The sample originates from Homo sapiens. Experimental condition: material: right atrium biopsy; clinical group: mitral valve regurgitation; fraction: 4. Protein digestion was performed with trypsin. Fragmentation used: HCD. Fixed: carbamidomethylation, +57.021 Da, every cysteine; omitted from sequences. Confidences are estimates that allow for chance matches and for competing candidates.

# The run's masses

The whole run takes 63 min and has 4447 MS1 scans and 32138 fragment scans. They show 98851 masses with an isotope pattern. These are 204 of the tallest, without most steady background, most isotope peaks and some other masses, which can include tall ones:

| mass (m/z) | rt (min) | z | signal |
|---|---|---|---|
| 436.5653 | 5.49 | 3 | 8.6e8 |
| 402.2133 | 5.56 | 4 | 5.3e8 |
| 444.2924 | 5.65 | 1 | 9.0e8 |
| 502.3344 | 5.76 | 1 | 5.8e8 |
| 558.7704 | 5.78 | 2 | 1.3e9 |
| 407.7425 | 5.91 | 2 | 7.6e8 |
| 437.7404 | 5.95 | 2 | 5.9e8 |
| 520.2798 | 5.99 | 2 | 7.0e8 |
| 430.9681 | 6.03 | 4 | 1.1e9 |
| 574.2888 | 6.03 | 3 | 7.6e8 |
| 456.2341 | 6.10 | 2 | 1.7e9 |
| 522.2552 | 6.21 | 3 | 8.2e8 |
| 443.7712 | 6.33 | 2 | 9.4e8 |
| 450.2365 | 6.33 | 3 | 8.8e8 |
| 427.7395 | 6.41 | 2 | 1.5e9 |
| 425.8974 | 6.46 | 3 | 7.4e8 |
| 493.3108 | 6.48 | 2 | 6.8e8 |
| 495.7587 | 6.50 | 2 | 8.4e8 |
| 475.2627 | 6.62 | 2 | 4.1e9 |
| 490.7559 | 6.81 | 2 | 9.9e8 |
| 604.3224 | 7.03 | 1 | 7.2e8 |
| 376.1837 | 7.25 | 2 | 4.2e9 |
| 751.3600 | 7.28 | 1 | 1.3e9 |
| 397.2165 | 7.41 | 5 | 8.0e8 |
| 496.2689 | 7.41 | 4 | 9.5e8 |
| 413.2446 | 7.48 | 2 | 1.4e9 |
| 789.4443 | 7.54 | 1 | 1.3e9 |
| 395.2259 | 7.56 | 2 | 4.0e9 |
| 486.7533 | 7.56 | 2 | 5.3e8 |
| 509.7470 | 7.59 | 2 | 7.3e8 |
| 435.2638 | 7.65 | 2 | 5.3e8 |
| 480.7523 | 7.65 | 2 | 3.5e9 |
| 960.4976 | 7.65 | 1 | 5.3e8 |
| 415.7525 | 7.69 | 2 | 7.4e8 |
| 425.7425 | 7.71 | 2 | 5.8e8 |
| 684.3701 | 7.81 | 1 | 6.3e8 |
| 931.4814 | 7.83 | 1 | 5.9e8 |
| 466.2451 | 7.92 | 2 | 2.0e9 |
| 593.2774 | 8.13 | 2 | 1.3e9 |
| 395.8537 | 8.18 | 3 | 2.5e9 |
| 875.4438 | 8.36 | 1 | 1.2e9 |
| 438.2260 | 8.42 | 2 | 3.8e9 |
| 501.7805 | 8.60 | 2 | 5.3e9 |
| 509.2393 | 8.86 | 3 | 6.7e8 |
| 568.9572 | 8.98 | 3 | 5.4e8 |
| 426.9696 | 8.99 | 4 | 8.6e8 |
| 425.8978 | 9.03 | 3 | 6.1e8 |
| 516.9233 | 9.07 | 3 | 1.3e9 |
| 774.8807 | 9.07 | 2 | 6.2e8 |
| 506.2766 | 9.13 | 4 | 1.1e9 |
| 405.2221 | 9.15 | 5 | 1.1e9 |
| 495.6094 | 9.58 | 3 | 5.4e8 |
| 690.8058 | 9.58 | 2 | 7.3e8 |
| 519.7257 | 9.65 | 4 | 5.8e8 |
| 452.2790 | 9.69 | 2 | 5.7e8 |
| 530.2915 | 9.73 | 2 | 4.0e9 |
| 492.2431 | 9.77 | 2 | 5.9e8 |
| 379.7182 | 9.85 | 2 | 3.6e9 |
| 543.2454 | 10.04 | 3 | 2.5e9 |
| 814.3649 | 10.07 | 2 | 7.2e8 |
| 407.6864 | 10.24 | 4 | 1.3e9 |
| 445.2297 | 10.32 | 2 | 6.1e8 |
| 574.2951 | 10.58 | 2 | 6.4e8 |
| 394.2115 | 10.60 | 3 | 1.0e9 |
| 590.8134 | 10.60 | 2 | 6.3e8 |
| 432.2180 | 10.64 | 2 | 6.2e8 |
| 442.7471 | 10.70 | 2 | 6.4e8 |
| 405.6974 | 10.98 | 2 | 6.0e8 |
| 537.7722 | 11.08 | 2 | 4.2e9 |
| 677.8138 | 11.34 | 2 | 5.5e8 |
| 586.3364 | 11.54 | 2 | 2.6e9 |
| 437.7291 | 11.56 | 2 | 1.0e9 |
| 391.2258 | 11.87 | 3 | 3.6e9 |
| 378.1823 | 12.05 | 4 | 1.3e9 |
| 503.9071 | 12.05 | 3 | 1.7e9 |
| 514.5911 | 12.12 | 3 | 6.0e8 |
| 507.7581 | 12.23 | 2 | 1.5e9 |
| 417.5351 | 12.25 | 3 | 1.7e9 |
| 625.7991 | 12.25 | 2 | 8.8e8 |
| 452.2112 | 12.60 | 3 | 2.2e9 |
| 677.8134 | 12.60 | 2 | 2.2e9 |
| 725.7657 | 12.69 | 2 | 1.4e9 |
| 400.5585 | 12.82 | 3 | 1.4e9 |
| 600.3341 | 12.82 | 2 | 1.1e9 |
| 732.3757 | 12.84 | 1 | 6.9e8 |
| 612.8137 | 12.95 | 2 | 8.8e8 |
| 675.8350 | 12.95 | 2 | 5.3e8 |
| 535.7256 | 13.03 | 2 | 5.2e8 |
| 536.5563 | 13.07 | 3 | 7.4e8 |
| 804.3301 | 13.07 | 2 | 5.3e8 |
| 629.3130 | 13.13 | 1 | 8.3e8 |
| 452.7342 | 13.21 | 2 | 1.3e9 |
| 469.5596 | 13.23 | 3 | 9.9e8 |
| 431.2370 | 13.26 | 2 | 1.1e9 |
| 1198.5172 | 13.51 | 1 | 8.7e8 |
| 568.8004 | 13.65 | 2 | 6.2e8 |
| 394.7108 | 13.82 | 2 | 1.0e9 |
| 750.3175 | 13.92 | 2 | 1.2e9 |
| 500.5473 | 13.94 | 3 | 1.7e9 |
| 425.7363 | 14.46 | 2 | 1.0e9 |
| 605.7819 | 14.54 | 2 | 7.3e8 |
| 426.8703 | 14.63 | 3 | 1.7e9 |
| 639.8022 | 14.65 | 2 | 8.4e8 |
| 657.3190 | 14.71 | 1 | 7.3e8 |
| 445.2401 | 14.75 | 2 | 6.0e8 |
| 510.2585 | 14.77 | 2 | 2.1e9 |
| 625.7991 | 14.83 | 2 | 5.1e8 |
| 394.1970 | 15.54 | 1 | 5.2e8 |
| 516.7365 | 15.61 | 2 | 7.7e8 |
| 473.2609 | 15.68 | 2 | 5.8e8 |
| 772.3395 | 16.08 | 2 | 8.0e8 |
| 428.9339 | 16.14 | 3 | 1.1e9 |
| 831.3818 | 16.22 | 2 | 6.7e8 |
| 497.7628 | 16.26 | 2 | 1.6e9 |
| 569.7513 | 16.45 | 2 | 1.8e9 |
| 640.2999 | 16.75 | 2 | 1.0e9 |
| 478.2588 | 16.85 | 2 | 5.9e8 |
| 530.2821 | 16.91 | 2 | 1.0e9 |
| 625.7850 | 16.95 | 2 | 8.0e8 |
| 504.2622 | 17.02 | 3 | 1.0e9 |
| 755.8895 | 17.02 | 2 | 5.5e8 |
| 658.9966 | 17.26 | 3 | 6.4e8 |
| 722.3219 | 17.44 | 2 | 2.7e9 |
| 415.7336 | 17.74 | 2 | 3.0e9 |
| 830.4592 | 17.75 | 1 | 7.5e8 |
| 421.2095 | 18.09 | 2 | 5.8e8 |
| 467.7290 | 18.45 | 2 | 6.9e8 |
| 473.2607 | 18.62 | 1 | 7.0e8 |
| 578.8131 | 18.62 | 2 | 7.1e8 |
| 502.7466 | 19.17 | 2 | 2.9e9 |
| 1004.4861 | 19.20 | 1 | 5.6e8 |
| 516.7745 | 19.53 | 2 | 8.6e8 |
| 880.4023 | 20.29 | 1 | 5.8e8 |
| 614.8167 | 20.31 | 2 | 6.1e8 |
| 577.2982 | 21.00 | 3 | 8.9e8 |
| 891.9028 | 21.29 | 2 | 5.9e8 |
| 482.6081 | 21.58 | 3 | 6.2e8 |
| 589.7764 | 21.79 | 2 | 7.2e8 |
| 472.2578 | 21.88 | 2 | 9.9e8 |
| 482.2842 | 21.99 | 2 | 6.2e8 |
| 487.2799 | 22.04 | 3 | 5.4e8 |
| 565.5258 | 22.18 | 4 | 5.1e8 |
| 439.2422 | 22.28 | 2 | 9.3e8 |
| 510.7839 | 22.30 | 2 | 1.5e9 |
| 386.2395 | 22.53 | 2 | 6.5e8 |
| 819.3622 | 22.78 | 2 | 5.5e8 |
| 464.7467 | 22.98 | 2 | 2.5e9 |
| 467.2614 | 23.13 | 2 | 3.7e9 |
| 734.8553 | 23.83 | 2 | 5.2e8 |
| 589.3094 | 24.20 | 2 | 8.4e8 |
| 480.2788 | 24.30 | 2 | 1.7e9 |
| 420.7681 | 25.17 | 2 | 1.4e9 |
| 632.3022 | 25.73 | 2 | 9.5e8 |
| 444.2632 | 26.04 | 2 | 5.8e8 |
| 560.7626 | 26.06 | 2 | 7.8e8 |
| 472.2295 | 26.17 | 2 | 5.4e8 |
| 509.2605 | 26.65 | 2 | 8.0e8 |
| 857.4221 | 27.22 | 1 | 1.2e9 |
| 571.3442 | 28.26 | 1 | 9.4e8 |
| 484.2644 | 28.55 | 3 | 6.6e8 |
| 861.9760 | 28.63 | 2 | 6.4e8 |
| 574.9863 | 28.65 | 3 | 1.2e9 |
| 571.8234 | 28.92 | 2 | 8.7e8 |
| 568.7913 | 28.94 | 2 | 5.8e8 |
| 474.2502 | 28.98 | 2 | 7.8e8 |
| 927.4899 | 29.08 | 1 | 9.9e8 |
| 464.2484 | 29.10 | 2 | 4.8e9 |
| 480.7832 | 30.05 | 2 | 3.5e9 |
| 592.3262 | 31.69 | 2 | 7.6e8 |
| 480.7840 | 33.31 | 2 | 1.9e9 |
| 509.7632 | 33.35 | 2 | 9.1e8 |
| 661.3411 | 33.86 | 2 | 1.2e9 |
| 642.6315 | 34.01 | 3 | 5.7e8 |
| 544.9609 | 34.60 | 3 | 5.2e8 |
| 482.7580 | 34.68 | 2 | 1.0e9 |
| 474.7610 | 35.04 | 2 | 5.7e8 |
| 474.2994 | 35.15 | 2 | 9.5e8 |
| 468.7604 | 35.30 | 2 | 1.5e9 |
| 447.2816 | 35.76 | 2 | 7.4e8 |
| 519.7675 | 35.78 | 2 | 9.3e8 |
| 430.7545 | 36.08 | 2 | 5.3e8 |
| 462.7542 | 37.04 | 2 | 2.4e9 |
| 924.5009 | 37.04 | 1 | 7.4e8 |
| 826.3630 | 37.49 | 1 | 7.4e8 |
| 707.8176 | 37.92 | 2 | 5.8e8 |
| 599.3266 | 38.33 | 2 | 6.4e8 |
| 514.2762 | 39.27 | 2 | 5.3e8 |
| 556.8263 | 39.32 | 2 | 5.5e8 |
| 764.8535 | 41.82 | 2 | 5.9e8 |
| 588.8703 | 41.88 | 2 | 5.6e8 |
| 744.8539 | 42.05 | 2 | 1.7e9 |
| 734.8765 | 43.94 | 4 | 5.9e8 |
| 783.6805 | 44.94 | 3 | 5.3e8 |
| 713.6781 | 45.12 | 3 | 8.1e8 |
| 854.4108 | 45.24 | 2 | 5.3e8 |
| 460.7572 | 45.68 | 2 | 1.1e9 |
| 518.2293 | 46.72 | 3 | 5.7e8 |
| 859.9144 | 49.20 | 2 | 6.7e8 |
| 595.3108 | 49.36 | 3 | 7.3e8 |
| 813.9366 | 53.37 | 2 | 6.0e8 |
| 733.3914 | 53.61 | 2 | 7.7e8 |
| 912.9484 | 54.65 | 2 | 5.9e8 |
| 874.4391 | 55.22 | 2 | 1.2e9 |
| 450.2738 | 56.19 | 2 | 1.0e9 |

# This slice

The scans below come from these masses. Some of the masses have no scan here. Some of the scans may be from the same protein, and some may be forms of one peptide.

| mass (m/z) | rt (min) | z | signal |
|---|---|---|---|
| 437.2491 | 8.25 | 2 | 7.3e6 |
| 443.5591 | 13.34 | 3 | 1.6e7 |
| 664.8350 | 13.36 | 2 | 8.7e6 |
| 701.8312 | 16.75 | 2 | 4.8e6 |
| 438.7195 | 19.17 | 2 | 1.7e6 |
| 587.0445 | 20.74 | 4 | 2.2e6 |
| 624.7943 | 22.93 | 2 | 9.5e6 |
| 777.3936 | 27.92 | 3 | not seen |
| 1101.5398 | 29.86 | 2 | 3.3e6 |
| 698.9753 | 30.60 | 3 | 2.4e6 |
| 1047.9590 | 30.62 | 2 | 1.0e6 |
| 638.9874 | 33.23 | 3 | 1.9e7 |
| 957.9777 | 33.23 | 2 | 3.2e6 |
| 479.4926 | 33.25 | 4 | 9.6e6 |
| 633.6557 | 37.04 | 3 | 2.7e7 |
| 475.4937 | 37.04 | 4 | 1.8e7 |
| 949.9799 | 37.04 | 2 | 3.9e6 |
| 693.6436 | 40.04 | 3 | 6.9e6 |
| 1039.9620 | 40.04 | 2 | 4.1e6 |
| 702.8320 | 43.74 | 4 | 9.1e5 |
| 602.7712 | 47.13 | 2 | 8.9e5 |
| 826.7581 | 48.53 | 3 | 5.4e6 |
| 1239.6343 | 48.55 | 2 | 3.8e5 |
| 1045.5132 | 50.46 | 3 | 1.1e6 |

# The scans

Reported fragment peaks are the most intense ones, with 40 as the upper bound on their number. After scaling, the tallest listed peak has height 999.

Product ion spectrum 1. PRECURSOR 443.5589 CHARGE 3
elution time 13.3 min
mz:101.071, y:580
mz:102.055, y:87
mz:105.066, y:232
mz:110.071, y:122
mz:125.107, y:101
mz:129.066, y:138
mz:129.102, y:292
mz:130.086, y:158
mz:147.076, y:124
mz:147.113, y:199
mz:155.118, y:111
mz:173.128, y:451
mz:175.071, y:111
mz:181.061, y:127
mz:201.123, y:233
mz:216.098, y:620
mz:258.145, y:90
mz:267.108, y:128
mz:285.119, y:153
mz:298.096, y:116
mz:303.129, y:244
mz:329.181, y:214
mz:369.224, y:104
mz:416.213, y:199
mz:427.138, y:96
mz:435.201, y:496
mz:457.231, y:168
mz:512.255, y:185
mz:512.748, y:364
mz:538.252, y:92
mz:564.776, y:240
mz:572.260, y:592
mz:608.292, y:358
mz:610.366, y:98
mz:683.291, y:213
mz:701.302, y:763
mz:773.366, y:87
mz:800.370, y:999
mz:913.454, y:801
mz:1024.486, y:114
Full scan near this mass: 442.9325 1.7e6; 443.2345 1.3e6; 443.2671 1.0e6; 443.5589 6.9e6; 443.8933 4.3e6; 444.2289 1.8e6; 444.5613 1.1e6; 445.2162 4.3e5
Interpreted peaks:
147.11  y1 +K
435.20  y3 +CQ
572.26  y4 +H
701.30  y5 +E
800.37  y6 +V
913.45  y7 +L
457.23  y7 2+
564.78  y9 2+ +SQ
608.29  y10 2+ +S
201.12  b2 +LS
416.21  b4 +SQ
129.10  y1-H2O
130.09  y1-NH3
258.15  y2-NH3
683.29  y5-H2O
1024.49  y8-NH3
512.26  y8-H2O 2+
512.75  y8-NH3 2+
173.13  a2
147.08  int(SS-CO)
175.07  int(SS)
216.10  int(SQ)
267.11  int(EH)
285.12  int(SSQ-H2O)
298.10  int(HC)
303.13  int(SSQ)
329.18  int(SQL)
427.14  int(EHC)
101.07  imm. Q
102.06  imm. E
110.07  imm. H
Best hit: LSSQLVEHCQK (near certain)

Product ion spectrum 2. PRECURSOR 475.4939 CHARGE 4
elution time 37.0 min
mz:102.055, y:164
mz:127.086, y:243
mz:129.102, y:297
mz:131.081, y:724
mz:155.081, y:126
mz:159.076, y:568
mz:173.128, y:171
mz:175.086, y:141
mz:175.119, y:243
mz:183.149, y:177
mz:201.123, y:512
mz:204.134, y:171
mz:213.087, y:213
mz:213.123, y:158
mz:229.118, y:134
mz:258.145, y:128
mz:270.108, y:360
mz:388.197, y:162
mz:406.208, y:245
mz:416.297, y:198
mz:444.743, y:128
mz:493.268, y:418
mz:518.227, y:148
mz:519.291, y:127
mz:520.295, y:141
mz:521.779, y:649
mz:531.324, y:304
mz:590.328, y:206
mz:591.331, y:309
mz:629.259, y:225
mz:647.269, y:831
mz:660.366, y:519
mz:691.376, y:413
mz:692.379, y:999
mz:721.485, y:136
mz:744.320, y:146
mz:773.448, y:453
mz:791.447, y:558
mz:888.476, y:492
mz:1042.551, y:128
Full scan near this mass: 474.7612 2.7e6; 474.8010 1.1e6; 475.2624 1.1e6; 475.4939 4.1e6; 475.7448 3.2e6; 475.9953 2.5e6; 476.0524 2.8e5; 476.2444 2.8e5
Interpreted peaks:
175.12  y1 +R
416.30  y3 +LK
531.32  y4 +D
660.37  y5 +E
773.45  y6 +L
888.48  y7 +D
444.74  y7 2+
493.27  y8 2+ +P
1042.55  y9 +G
521.78  y9 2+
518.23  b4
647.27  b5 +E
744.32  b6 +P
629.26  b5-H2O
127.09  int(GP-CO)
155.08  int(GP)
201.12  int(DL-CO)
213.09  int(PD)
229.12  int(DL)
270.11  int(GPD)
102.06  imm. E
Best hit: KMEEEPLGPDLEDLKR (near certain)

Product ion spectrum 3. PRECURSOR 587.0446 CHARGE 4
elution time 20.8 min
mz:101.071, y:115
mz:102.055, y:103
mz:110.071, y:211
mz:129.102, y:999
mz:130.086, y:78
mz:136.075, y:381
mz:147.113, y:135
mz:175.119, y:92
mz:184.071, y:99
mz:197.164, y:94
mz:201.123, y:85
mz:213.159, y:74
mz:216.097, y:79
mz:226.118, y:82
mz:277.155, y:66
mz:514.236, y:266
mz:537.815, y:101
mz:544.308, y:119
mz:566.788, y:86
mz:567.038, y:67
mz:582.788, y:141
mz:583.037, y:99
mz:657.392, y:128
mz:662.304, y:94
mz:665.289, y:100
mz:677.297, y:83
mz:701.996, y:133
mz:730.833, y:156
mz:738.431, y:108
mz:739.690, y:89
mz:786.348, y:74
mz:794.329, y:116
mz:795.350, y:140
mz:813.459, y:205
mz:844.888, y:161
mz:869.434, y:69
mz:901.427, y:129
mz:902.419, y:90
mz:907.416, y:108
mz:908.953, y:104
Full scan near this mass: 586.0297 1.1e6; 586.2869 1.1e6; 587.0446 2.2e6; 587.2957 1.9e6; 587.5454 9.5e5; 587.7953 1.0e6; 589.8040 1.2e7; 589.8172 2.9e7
Interpreted peaks:
147.11  y1 +K
665.29  y5
794.33  y6 +E
907.42  y7 +L
662.30  y10 2+ +CQK
730.83  y11 2+ +H
795.35  y12 2+ +E
844.89  y13 2+ +V
901.43  y14 2+ +L
702.00  y17 3+ +SSQ
739.69  y18 3+ +L
544.31  b5
657.39  b6 +L
129.10  y1-H2O
130.09  y1-NH3
786.35  y12-H2O 2+
869.43  y14-CH4SO 2+
582.79  precursor-NH3 4+
101.07  imm. Q
102.06  imm. E
110.07  imm. H
583.04  precursor-NH3 4+ iso1
Best hit: KLSSQLVEHCQKLEEQM(ox)NK (near certain)

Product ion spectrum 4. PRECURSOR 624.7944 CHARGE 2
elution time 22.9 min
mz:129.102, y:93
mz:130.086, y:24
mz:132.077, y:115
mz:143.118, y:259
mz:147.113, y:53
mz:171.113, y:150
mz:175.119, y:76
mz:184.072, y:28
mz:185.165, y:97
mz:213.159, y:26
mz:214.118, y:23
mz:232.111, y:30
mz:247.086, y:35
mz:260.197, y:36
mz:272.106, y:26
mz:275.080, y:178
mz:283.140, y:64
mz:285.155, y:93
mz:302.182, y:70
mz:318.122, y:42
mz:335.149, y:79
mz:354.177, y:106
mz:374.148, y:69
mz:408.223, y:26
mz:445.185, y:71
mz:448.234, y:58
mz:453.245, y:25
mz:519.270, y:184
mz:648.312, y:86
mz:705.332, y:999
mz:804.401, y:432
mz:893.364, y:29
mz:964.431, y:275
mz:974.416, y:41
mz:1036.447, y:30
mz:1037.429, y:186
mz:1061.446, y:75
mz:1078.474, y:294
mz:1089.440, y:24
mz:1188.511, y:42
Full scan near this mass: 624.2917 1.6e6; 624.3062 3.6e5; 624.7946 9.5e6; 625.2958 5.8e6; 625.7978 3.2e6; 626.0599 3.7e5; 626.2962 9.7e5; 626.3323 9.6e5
Interpreted peaks:
175.12  y1 +R
335.15  y2 +C
448.23  y3 +I
519.27  y4 +A
648.31  y5 +E
705.33  y6 +G
804.40  y7 +V
964.43  y8 +C
1078.47  y9 +N
171.11  b2 +AV
285.16  b3 +N
445.19  b4 +C
318.12  y2-NH3
1061.45  y9-NH3
143.12  a2
214.12  int(VN)
247.09  int(NC-CO)
275.08  int(NC)
374.15  int(VNC)
Best hit: AVNCVGEAICR (near certain)

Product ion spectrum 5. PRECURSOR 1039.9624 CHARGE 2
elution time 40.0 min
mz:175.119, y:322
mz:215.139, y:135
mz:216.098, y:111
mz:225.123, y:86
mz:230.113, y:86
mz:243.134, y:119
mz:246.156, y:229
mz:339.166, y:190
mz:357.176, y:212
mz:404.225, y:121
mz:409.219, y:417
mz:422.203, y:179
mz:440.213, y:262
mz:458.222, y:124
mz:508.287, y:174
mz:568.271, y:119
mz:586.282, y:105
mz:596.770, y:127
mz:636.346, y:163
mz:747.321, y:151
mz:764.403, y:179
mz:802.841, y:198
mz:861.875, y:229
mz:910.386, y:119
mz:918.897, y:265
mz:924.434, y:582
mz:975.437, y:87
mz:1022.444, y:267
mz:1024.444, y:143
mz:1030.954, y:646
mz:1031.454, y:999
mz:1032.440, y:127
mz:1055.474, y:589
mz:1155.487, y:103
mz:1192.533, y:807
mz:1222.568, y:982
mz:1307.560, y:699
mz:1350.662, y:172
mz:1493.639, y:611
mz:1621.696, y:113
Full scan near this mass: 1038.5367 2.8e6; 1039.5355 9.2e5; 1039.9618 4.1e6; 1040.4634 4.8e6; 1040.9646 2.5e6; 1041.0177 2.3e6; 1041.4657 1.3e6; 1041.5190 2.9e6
Interpreted peaks:
175.12  y1 +R
246.16  y2 +A
409.22  y3 +Y
508.29  y4 +V
636.35  y5 +Q
764.40  y6 +Q
924.43  y7 +C
1055.47  y8 +M
1192.53  y9 +H
596.77  y9 2+
1307.56  y10 +D
1493.64  y11 +W
747.32  y11 2+
1621.70  y12 +Q
861.88  y13 2+ +T
918.90  y14 2+ +N
975.44  y15 2+ +L
243.13  b2 +EL
357.18  b3 +N
458.22  b4 +T
586.28  b5 +Q
1024.44  b8 +WDH
1155.49  b9 +M
802.84  y12-NH3 2+
910.39  y14-NH3 2+
225.12  b2-H2O
339.17  b3-H2O
440.21  b4-H2O
568.27  b5-H2O
215.14  a2
1030.95  precursor-H2O 2+
1031.45  precursor-NH3 2+
216.10  int(NT)
230.11  int(TQ)
Best hit: ELNTQWDHMCQQVYAR (near certain)

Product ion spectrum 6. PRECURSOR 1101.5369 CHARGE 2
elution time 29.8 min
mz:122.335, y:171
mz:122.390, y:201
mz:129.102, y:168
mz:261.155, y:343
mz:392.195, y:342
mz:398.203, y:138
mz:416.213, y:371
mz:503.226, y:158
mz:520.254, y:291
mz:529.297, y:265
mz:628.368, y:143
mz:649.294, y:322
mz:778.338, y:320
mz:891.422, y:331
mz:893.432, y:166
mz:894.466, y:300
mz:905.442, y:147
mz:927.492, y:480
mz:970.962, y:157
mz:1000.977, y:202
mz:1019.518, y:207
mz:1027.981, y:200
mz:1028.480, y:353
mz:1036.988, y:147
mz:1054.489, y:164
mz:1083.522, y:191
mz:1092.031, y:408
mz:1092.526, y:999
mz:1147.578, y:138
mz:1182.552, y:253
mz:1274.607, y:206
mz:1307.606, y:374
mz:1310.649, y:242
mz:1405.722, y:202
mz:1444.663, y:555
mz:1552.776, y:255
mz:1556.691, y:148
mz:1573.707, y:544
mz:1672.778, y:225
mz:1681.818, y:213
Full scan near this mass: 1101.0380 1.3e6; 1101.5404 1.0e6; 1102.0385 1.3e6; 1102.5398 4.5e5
Interpreted peaks:
261.16  y2 +NK
392.20  y3 +M
520.25  y4 +Q
649.29  y5 +E
778.34  y6 +E
891.42  y7 +L
1019.52  y8 +K
1147.58  y9 +Q
1307.61  y10 +C
1444.66  y11 +H
1573.71  y12 +E
1672.78  y13 +V
893.43  y14 2+ +L
1000.98  y16 2+ +SQ
416.21  b4
529.30  b5 +L
628.37  b6 +V
894.47  b8 +EH
1054.49  b9 +C
1182.55  b10 +Q
1310.65  b11 +K
1552.78  b13 +LE
1681.82  b14 +E
905.44  b15 2+ +Q
970.96  b16 2+ +M
1027.98  b17 2+ +N
129.10  y1-H2O
503.23  y4-NH3
1556.69  y12-NH3
398.20  b4-H2O
1405.72  b12-H2O
1092.03  precursor-H2O 2+
1092.53  precursor-NH3 2+
1028.48  b17 2+ iso1
Best hit: LSSQLVEHCQKLEEQMNK picked at isotope +1 (near certain)

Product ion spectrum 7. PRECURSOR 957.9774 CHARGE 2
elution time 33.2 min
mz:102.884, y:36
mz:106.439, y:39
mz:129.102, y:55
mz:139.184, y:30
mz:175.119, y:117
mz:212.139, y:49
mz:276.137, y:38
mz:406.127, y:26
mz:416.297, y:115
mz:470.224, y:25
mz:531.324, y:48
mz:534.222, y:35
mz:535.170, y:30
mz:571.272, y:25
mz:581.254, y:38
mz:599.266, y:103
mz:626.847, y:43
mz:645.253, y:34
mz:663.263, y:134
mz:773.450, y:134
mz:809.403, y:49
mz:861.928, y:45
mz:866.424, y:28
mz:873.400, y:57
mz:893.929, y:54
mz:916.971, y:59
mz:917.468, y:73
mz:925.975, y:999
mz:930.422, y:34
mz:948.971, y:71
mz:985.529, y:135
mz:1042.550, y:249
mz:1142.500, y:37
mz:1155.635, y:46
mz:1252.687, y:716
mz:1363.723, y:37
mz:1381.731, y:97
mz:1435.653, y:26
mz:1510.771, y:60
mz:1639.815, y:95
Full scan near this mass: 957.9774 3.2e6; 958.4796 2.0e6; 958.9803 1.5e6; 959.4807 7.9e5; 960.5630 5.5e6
Compared with scan 2, this peptide measures about 15.99 Da heavier. Shared peaks include scan 2's y1, y3, y4, y6 and y9. Shifted by that mass: that scan's b4 to 534.22, b5 to 663.26.
Interpreted peaks:
175.12  y1 +R
416.30  y3 +LK
531.32  y4 +D
773.45  y6 +LE
985.53  y8 +PD
1042.55  y9 +G
1155.64  y10 +L
1252.69  y11 +P
626.85  y11 2+
1381.73  y12 +E
1510.77  y13 +E
1639.82  y14 +E
893.93  y15 2+ +M(ox)
276.14  b2 +KM(ox)
534.22  b4 +EE
663.26  b5 +E
873.40  b7 +PL
930.42  b8 +G
1142.50  b10 +PD
1363.72  y12-H2O
861.93  y15-CH4SO 2+
212.14  b2-CH4SO
470.22  b4-CH4SO
599.27  b5-CH4SO
645.25  b5-H2O
809.40  b7-CH4SO
866.42  b8-CH4SO
1435.65  b13-CH4SO
925.98  precursor-CH4SO 2+
948.97  precursor-H2O 2+
406.13  int(M(ox)EE)
535.17  int(M(ox)EEE)
Best hit: KM(ox)EEEPLGPDLEDLKR (near certain)

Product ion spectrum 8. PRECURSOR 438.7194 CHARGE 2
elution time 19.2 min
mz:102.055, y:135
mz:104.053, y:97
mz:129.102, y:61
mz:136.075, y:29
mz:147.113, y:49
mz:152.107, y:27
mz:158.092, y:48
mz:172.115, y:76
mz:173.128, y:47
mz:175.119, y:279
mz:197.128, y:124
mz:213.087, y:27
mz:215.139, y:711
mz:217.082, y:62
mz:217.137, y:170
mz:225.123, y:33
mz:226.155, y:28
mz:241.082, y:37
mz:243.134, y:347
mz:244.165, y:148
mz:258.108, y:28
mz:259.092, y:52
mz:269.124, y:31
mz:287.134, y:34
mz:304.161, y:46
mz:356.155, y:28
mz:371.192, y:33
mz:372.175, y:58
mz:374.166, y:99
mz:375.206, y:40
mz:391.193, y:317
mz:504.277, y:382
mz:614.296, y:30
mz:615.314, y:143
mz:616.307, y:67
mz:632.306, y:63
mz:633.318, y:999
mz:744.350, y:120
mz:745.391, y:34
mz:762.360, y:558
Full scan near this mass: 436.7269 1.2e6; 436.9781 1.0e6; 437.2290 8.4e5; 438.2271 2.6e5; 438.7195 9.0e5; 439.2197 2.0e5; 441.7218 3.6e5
Interpreted peaks:
147.11  y1 +K
244.17  y2 +P
375.21  y3 +M
632.31  y5 +QE
745.39  y6 +L
129.10  y1-H2O
226.16  y2-H2O
614.30  y5-H2O
217.14  a2
102.06  imm. E
104.05  imm. M
Best hit: MLQEMPK (very likely)

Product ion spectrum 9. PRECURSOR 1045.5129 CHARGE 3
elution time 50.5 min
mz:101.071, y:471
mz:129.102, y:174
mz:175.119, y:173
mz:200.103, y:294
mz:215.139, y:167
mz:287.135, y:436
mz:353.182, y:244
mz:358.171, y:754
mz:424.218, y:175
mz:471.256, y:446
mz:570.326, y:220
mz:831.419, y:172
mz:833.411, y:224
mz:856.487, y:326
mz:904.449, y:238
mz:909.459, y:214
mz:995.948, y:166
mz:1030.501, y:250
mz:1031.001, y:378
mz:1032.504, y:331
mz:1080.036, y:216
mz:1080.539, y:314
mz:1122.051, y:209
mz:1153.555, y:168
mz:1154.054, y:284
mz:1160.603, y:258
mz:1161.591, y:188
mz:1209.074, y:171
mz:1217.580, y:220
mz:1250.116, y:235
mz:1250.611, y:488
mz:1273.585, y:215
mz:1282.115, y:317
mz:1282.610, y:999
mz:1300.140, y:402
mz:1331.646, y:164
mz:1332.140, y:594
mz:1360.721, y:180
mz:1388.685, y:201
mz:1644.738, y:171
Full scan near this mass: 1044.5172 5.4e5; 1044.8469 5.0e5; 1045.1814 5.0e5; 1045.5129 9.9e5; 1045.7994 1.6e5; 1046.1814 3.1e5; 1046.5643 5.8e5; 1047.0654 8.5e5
Interpreted peaks:
175.12  y1 +R
833.41  y7
904.45  y8 +A
1032.50  y9 +Q
1160.60  y10 +K
1360.72  y12 +SI
1030.50  y19 2+
1080.04  y20 2+ +V
1153.56  y21 2+ +M(ox)
1217.58  y22 2+ +Q
1282.12  y23 2+ +E
1331.65  y24 2+ +V
287.14  b3 +SAQ
358.17  b4 +A
471.26  b5 +L
570.33  b6 +V
1209.07  y22-NH3 2+
1273.59  y23-NH3 2+
200.10  int(AQ)
101.07  imm. Q
1031.00  y19 2+ iso1
1080.54  y20 2+ iso1
1154.05  y21 2+ iso1
1282.61  y23 2+ iso1
1332.14  y24 2+ iso1
Best hit: SAQALVEQM(ox)VNEGVNADSIKQASEQLNSR picked at isotope +2 (very likely); else SAQALVEQM(ox)VNEGVN(deam)ADSIKQASEQLNSR picked at isotope +1 (long shot)
A deamidated peptide is hard to tell from a heavier isotope of the unmodified one.

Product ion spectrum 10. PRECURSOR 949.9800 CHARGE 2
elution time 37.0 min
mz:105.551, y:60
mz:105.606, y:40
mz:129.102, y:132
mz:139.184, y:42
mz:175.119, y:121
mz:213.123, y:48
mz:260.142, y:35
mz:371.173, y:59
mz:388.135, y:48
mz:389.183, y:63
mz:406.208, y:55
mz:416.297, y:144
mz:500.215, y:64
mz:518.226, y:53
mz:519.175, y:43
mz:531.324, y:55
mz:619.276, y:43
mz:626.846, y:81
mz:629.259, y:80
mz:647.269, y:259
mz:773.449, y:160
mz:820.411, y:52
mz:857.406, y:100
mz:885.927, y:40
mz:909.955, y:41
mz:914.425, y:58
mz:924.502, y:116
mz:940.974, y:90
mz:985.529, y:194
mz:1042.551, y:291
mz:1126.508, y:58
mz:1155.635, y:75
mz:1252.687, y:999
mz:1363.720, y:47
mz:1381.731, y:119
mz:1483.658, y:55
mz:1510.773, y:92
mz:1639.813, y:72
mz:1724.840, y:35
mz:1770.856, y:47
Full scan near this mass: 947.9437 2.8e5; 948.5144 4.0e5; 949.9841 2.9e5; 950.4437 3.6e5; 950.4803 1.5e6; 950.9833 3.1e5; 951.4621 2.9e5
The same neutral mass as scan 2, in a different charge state and at about the same time. Shared peaks include scan 2's b4, b5, y1, y3, y4, y6 and y9.
Interpreted peaks:
175.12  y1 +R
416.30  y3 +LK
531.32  y4 +D
773.45  y6 +LE
985.53  y8 +PD
1042.55  y9 +G
1155.64  y10 +L
1252.69  y11 +P
626.85  y11 2+
1381.73  y12 +E
1510.77  y13 +E
1639.81  y14 +E
820.41  y14 2+
1770.86  y15 +M
885.93  y15 2+
260.14  b2 +KM
389.18  b3 +E
518.23  b4 +E
647.27  b5 +E
857.41  b7 +PL
914.43  b8 +G
1126.51  b10 +PD
1483.66  b13 +LED
1724.84  b15 +LK
1363.72  y12-H2O
371.17  b3-H2O
500.22  b4-H2O
629.26  b5-H2O
619.28  a5
940.97  precursor-H2O 2+
388.14  int(EEE)
519.18  int(MEEE)
Best hit: KMEEEPLGPDLEDLKR (near certain)

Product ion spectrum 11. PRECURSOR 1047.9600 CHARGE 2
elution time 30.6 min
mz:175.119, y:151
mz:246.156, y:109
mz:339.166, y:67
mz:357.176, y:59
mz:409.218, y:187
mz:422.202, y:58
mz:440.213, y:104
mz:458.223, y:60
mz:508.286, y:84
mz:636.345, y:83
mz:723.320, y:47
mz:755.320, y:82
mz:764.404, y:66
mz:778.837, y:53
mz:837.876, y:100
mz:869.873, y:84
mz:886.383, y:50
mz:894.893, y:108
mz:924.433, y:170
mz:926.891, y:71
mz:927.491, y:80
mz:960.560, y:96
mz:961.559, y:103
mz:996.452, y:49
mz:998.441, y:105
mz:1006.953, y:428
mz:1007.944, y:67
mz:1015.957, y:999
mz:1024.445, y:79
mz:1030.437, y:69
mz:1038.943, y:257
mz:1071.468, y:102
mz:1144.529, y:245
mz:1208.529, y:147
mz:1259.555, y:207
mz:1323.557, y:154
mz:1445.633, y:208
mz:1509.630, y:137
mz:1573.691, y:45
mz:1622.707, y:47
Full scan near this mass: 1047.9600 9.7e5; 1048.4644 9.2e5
Compared with scan 5, the neutral mass is about 16.00 Da heavier. Recurring here: scan 5's b8, y1, y2, y3, y4, y5, y6 and y7. Moved by the same mass, divided by the ion's charge: that scan's y8 to 1071.47, y9 to 1208.53, y10 to 1323.56, y11 to 1509.63, y11 2+ to 755.32.
Interpreted peaks:
175.12  y1 +R
246.16  y2 +A
409.22  y3 +Y
508.29  y4 +V
636.35  y5 +Q
764.40  y6 +Q
924.43  y7 +C
1071.47  y8 +M(ox)
1208.53  y9 +H
1323.56  y10 +D
1509.63  y11 +W
755.32  y11 2+
869.87  y13 2+ +TQ
926.89  y14 2+ +N
357.18  b3 +ELN
458.22  b4 +T
1024.45  b8
1144.53  y9-CH4SO
1259.56  y10-CH4SO
1445.63  y11-CH4SO
723.32  y11-CH4SO 2+
1573.69  y12-CH4SO
837.88  y13-CH4SO 2+
894.89  y14-CH4SO 2+
339.17  b3-H2O
440.21  b4-H2O
1622.71  b13-CH4SO
996.45  a8
1015.96  precursor-CH4SO 2+
1038.94  precursor-H2O 2+
Best hit: ELNTQWDHM(ox)CQQVYAR (near certain)

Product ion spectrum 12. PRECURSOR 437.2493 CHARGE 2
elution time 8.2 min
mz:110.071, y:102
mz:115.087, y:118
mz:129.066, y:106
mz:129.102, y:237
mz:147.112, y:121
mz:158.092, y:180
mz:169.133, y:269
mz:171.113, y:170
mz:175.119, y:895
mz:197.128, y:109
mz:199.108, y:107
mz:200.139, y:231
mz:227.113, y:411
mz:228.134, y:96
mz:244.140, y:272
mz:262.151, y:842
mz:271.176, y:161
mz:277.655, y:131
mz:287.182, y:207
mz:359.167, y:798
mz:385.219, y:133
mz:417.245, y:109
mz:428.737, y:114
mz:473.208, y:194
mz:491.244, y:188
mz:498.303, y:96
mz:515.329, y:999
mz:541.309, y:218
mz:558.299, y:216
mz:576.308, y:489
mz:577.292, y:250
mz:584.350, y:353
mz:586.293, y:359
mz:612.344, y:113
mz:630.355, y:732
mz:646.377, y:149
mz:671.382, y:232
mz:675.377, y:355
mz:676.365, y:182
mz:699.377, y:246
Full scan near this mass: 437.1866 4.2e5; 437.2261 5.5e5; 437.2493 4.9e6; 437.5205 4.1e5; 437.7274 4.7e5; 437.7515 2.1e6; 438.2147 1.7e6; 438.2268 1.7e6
Interpreted peaks:
175.12  y1 +R
515.33  y4 +NIL
630.36  y5 +N(deam)
244.14  b2 +SR
359.17  b3 +N(deam)
473.21  b4 +N
586.29  b5 +I
699.38  b6 +L
158.09  y1-NH3
271.18  y2-NH3
498.30  y4-NH3
385.22  y6-NH3 2+
227.11  b2-NH3
558.30  a5
671.38  a6
428.74  precursor-NH3 2+
200.14  int(NI-CO)
228.13  int(NI)
Best hit: SRN(deam)NILR (near certain)

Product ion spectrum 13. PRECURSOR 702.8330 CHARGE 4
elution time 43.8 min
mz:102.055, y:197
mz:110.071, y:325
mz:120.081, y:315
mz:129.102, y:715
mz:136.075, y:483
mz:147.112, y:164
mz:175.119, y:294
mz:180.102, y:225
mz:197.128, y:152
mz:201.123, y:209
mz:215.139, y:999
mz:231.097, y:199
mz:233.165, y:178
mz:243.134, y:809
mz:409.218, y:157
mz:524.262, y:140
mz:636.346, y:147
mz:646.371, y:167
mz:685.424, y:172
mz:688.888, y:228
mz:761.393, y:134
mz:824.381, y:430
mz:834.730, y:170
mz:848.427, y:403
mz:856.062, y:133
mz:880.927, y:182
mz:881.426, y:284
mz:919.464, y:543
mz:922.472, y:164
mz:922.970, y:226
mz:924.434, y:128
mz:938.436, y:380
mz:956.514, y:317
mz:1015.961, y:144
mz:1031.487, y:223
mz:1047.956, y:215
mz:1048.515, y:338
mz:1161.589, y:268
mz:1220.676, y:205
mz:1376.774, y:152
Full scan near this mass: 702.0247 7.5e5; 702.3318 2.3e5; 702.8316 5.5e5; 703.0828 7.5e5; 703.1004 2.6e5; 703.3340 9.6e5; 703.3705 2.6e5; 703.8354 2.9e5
Against scan 11, this peptide measures about 713.40 Da heavier. Shared peaks include that scan's y1, y3, y5 and y7.
Interpreted peaks:
175.12  y1 +R
409.22  y3 +YA
636.35  y5 +QV
924.43  y7 +CQ
1047.96  y16 2+
856.06  y20 3+
243.13  b2 +LE
1015.96  y16-CH4SO 2+
215.14  a2
102.06  imm. E
110.07  imm. H
136.08  imm. Y
Best hit: LETELKELNTQWDHM(ox)CQQVYAR (very likely)

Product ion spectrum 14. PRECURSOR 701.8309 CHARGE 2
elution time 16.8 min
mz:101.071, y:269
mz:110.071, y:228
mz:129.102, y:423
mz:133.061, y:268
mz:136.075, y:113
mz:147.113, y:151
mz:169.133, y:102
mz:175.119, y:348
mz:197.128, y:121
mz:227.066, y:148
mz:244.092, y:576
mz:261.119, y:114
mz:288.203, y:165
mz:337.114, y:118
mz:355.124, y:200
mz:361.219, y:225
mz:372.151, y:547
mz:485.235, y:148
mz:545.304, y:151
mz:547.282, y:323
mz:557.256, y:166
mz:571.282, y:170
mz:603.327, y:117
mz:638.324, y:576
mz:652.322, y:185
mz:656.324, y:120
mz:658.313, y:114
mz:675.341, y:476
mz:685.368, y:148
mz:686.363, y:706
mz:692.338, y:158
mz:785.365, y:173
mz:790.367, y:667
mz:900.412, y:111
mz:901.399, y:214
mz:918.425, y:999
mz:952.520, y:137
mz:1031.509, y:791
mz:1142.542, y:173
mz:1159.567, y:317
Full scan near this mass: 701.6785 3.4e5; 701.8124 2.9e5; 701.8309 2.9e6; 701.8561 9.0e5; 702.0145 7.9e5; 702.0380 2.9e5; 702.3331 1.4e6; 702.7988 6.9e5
Interpreted peaks:
175.12  y1 +R
361.22  y3 +SV
547.28  y5 +GE
675.34  y6 +Q
790.37  y7 +D
918.43  y8 +Q
1031.51  y9 +L
1159.57  y10 +Q
244.09  b2 +DQ
372.15  b3 +Q
485.24  b4 +L
658.31  y6-NH3
900.41  y8-H2O
901.40  y8-NH3
1142.54  y10-NH3
571.28  y10-H2O 2+
227.07  b2-NH3
355.12  b3-NH3
101.07  imm. Q
Best hit: DQQLQDQGESVR (near certain)

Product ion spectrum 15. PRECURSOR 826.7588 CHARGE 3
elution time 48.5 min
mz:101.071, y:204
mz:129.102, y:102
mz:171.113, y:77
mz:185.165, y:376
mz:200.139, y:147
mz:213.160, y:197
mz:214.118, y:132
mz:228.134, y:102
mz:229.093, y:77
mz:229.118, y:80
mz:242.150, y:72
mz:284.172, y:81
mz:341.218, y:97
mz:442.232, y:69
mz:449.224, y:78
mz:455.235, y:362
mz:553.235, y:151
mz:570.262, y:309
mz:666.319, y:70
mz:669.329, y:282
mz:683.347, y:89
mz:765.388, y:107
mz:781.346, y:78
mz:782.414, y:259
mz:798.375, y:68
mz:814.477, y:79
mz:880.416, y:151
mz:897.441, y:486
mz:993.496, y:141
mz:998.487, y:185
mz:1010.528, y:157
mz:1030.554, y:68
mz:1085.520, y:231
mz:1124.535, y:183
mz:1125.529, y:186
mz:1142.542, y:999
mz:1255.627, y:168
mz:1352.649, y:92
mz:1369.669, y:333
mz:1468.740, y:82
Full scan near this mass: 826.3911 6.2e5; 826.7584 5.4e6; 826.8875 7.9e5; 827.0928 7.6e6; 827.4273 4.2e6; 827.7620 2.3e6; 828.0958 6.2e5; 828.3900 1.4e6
Interpreted peaks:
284.17  y2 +HK
455.24  y4 +GN
570.26  y5 +D
669.33  y6 +V
449.22  y8 2+ +DI
998.49  y9 +T
1085.52  y10 +S
1142.54  y11 +G
1255.63  y12 +I
1369.67  y13 +N
1468.74  y14 +V
213.16  b2 +VL
341.22  b3 +Q
683.35  b6 +NNN
782.41  b7 +V
897.44  b8 +D
1010.53  b9 +L
129.10  y1-H2O
553.24  y5-NH3
1124.54  y11-H2O
1352.65  y13-NH3
666.32  b6-NH3
765.39  b7-NH3
880.42  b8-NH3
993.50  b9-NH3
185.17  a2
171.11  int(IG)
200.14  int(NI-CO)
214.12  int(NV)
228.13  int(NI)
229.09  int(NN)
229.12  int(DL)
242.15  int(LQ)
442.23  int(NVDL)
101.07  imm. Q
1125.53  y11-H2O iso1
Best hit: VLQNNNVDLVNIGSTDIVDGNHK (near certain)

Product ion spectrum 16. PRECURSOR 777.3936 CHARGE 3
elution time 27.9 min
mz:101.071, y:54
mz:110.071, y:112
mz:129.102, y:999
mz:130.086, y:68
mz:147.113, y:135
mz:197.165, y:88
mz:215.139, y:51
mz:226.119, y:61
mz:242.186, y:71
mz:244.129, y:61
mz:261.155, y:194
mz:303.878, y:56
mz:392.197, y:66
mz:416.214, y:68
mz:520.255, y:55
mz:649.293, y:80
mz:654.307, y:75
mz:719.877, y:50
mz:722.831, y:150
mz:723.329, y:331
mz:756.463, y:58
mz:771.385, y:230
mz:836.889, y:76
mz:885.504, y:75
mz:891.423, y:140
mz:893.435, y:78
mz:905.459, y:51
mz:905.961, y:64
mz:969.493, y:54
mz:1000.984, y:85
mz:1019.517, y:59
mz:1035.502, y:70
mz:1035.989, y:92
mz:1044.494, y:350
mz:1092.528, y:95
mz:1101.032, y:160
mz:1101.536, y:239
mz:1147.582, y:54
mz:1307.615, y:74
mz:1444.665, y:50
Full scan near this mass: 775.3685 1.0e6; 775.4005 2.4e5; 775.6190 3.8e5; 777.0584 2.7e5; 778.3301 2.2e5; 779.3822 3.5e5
Interpreted peaks:
147.11  y1 +K
261.16  y2 +N
392.20  y3 +M
520.26  y4 +Q
649.29  y5 +E
891.42  y7 +LE
1019.52  y8 +K
1147.58  y9 +Q
1307.62  y10 +C
654.31  y10 2+
1444.67  y11 +H
722.83  y11 2+
836.89  y13 2+ +VE
893.44  y14 2+ +L
1000.98  y16 2+ +SQ
1044.49  y17 2+ +S
1101.03  y18 2+ +L
242.19  b2 +KL
756.46  b7
885.50  b8 +E
719.88  b12 2+
905.46  b15 2+ +LEE
969.49  b16 2+ +Q
129.10  y1-H2O
130.09  y1-NH3
244.13  y2-NH3
1035.50  y17-H2O 2+
1035.99  y17-NH3 2+
1092.53  y18-NH3 2+
771.39  precursor-NH3 3+
416.21  int(LSSQ)
101.07  imm. Q
110.07  imm. H
723.33  y11 2+ iso1
905.96  b15 2+ iso1
1101.54  y18 2+ iso1
Best hit: KLSSQLVEHCQKLEEQMNK picked at isotope +1 (near certain)

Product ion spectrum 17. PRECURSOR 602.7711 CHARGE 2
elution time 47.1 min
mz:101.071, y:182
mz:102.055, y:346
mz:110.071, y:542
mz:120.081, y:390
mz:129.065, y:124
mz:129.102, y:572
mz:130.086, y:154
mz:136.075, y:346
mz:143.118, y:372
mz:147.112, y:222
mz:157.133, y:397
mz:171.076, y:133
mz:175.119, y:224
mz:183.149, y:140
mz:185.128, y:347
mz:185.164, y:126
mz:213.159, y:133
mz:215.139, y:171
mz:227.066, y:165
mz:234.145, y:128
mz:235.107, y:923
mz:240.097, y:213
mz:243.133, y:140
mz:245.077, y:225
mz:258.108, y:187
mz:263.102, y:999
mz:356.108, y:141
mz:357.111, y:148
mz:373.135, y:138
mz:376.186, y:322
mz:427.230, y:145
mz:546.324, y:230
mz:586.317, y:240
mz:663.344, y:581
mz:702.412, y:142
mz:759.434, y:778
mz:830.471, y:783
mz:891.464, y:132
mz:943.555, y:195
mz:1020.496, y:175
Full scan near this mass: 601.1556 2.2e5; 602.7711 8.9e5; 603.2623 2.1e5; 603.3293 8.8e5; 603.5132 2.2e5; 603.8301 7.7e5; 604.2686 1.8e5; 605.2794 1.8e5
Interpreted peaks: none made
Best hit: no confident match
Seems to contain ions of: DFLAGGVAAAVSK, charge 2, m/z 603.33; its peaks: y1 147.11, y2 234.15, b2 263.10, b3 376.19, y6 546.32, y8 702.41, y9 759.43, y10 830.47, y11 943.56

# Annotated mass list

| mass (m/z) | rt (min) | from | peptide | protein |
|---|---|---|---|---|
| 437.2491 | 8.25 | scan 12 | SRN(deam)NILR | IDH3G |
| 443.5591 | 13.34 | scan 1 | LSSQLVEHCQK | DMD |
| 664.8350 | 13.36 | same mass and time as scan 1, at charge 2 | LSSQLVEHCQK | DMD |
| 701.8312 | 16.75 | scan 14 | DQQLQDQGESVR | TTN |
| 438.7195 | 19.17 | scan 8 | MLQEMPK | TTN |
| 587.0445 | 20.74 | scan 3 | KLSSQLVEHCQKLEEQM(ox)NK | DMD |
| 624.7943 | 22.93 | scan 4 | AVNCVGEAICR | TTN |
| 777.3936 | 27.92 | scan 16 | KLSSQLVEHCQKLEEQMNK picked at isotope +1 | DMD |
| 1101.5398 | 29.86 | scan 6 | LSSQLVEHCQKLEEQMNK picked at isotope +1 | DMD |
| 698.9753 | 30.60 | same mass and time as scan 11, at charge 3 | ELNTQWDHM(ox)CQQVYAR | DMD |
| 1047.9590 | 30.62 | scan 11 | ELNTQWDHM(ox)CQQVYAR | DMD |
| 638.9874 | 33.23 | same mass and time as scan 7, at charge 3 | KM(ox)EEEPLGPDLEDLKR | DMD |
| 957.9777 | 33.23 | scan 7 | KM(ox)EEEPLGPDLEDLKR | DMD |
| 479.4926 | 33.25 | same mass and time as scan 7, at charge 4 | KM(ox)EEEPLGPDLEDLKR | DMD |
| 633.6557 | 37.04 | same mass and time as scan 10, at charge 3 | KMEEEPLGPDLEDLKR | DMD |
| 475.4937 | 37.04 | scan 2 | KMEEEPLGPDLEDLKR | DMD |
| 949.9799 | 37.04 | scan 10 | KMEEEPLGPDLEDLKR | DMD |
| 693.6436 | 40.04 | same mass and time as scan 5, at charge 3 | ELNTQWDHMCQQVYAR | DMD |
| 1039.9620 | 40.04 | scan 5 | ELNTQWDHMCQQVYAR | DMD |
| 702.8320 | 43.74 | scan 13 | LETELKELNTQWDHM(ox)CQQVYAR | DMD |
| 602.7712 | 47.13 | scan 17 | unlabelled | - |
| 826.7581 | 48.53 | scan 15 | VLQNNNVDLVNIGSTDIVDGNHK | DMD |
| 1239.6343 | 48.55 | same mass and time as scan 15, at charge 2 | VLQNNNVDLVNIGSTDIVDGNHK | DMD |
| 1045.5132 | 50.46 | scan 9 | SAQALVEQM(ox)VNEGVNADSIKQASEQLNSR picked at isotope +2 | DMD |

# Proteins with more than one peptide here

- Scans 1, 2, 3, 5, 6, 7, 9, 10, 11, 13, 15 and 16: 8 peptides of Dystrophin (DMD, P11532). These scans cover residues 83-105, 473-488, 783-811, 1031-1049 and 1127-1148 of its 3685 residues.
- Scans 4, 8 and 14: 3 peptides of Isoform 6 of Titin (TTN, Q8WZ42-6). These scans cover residues 4160-4166, 4272-4283 and 5455-5465 of its 5604 residues.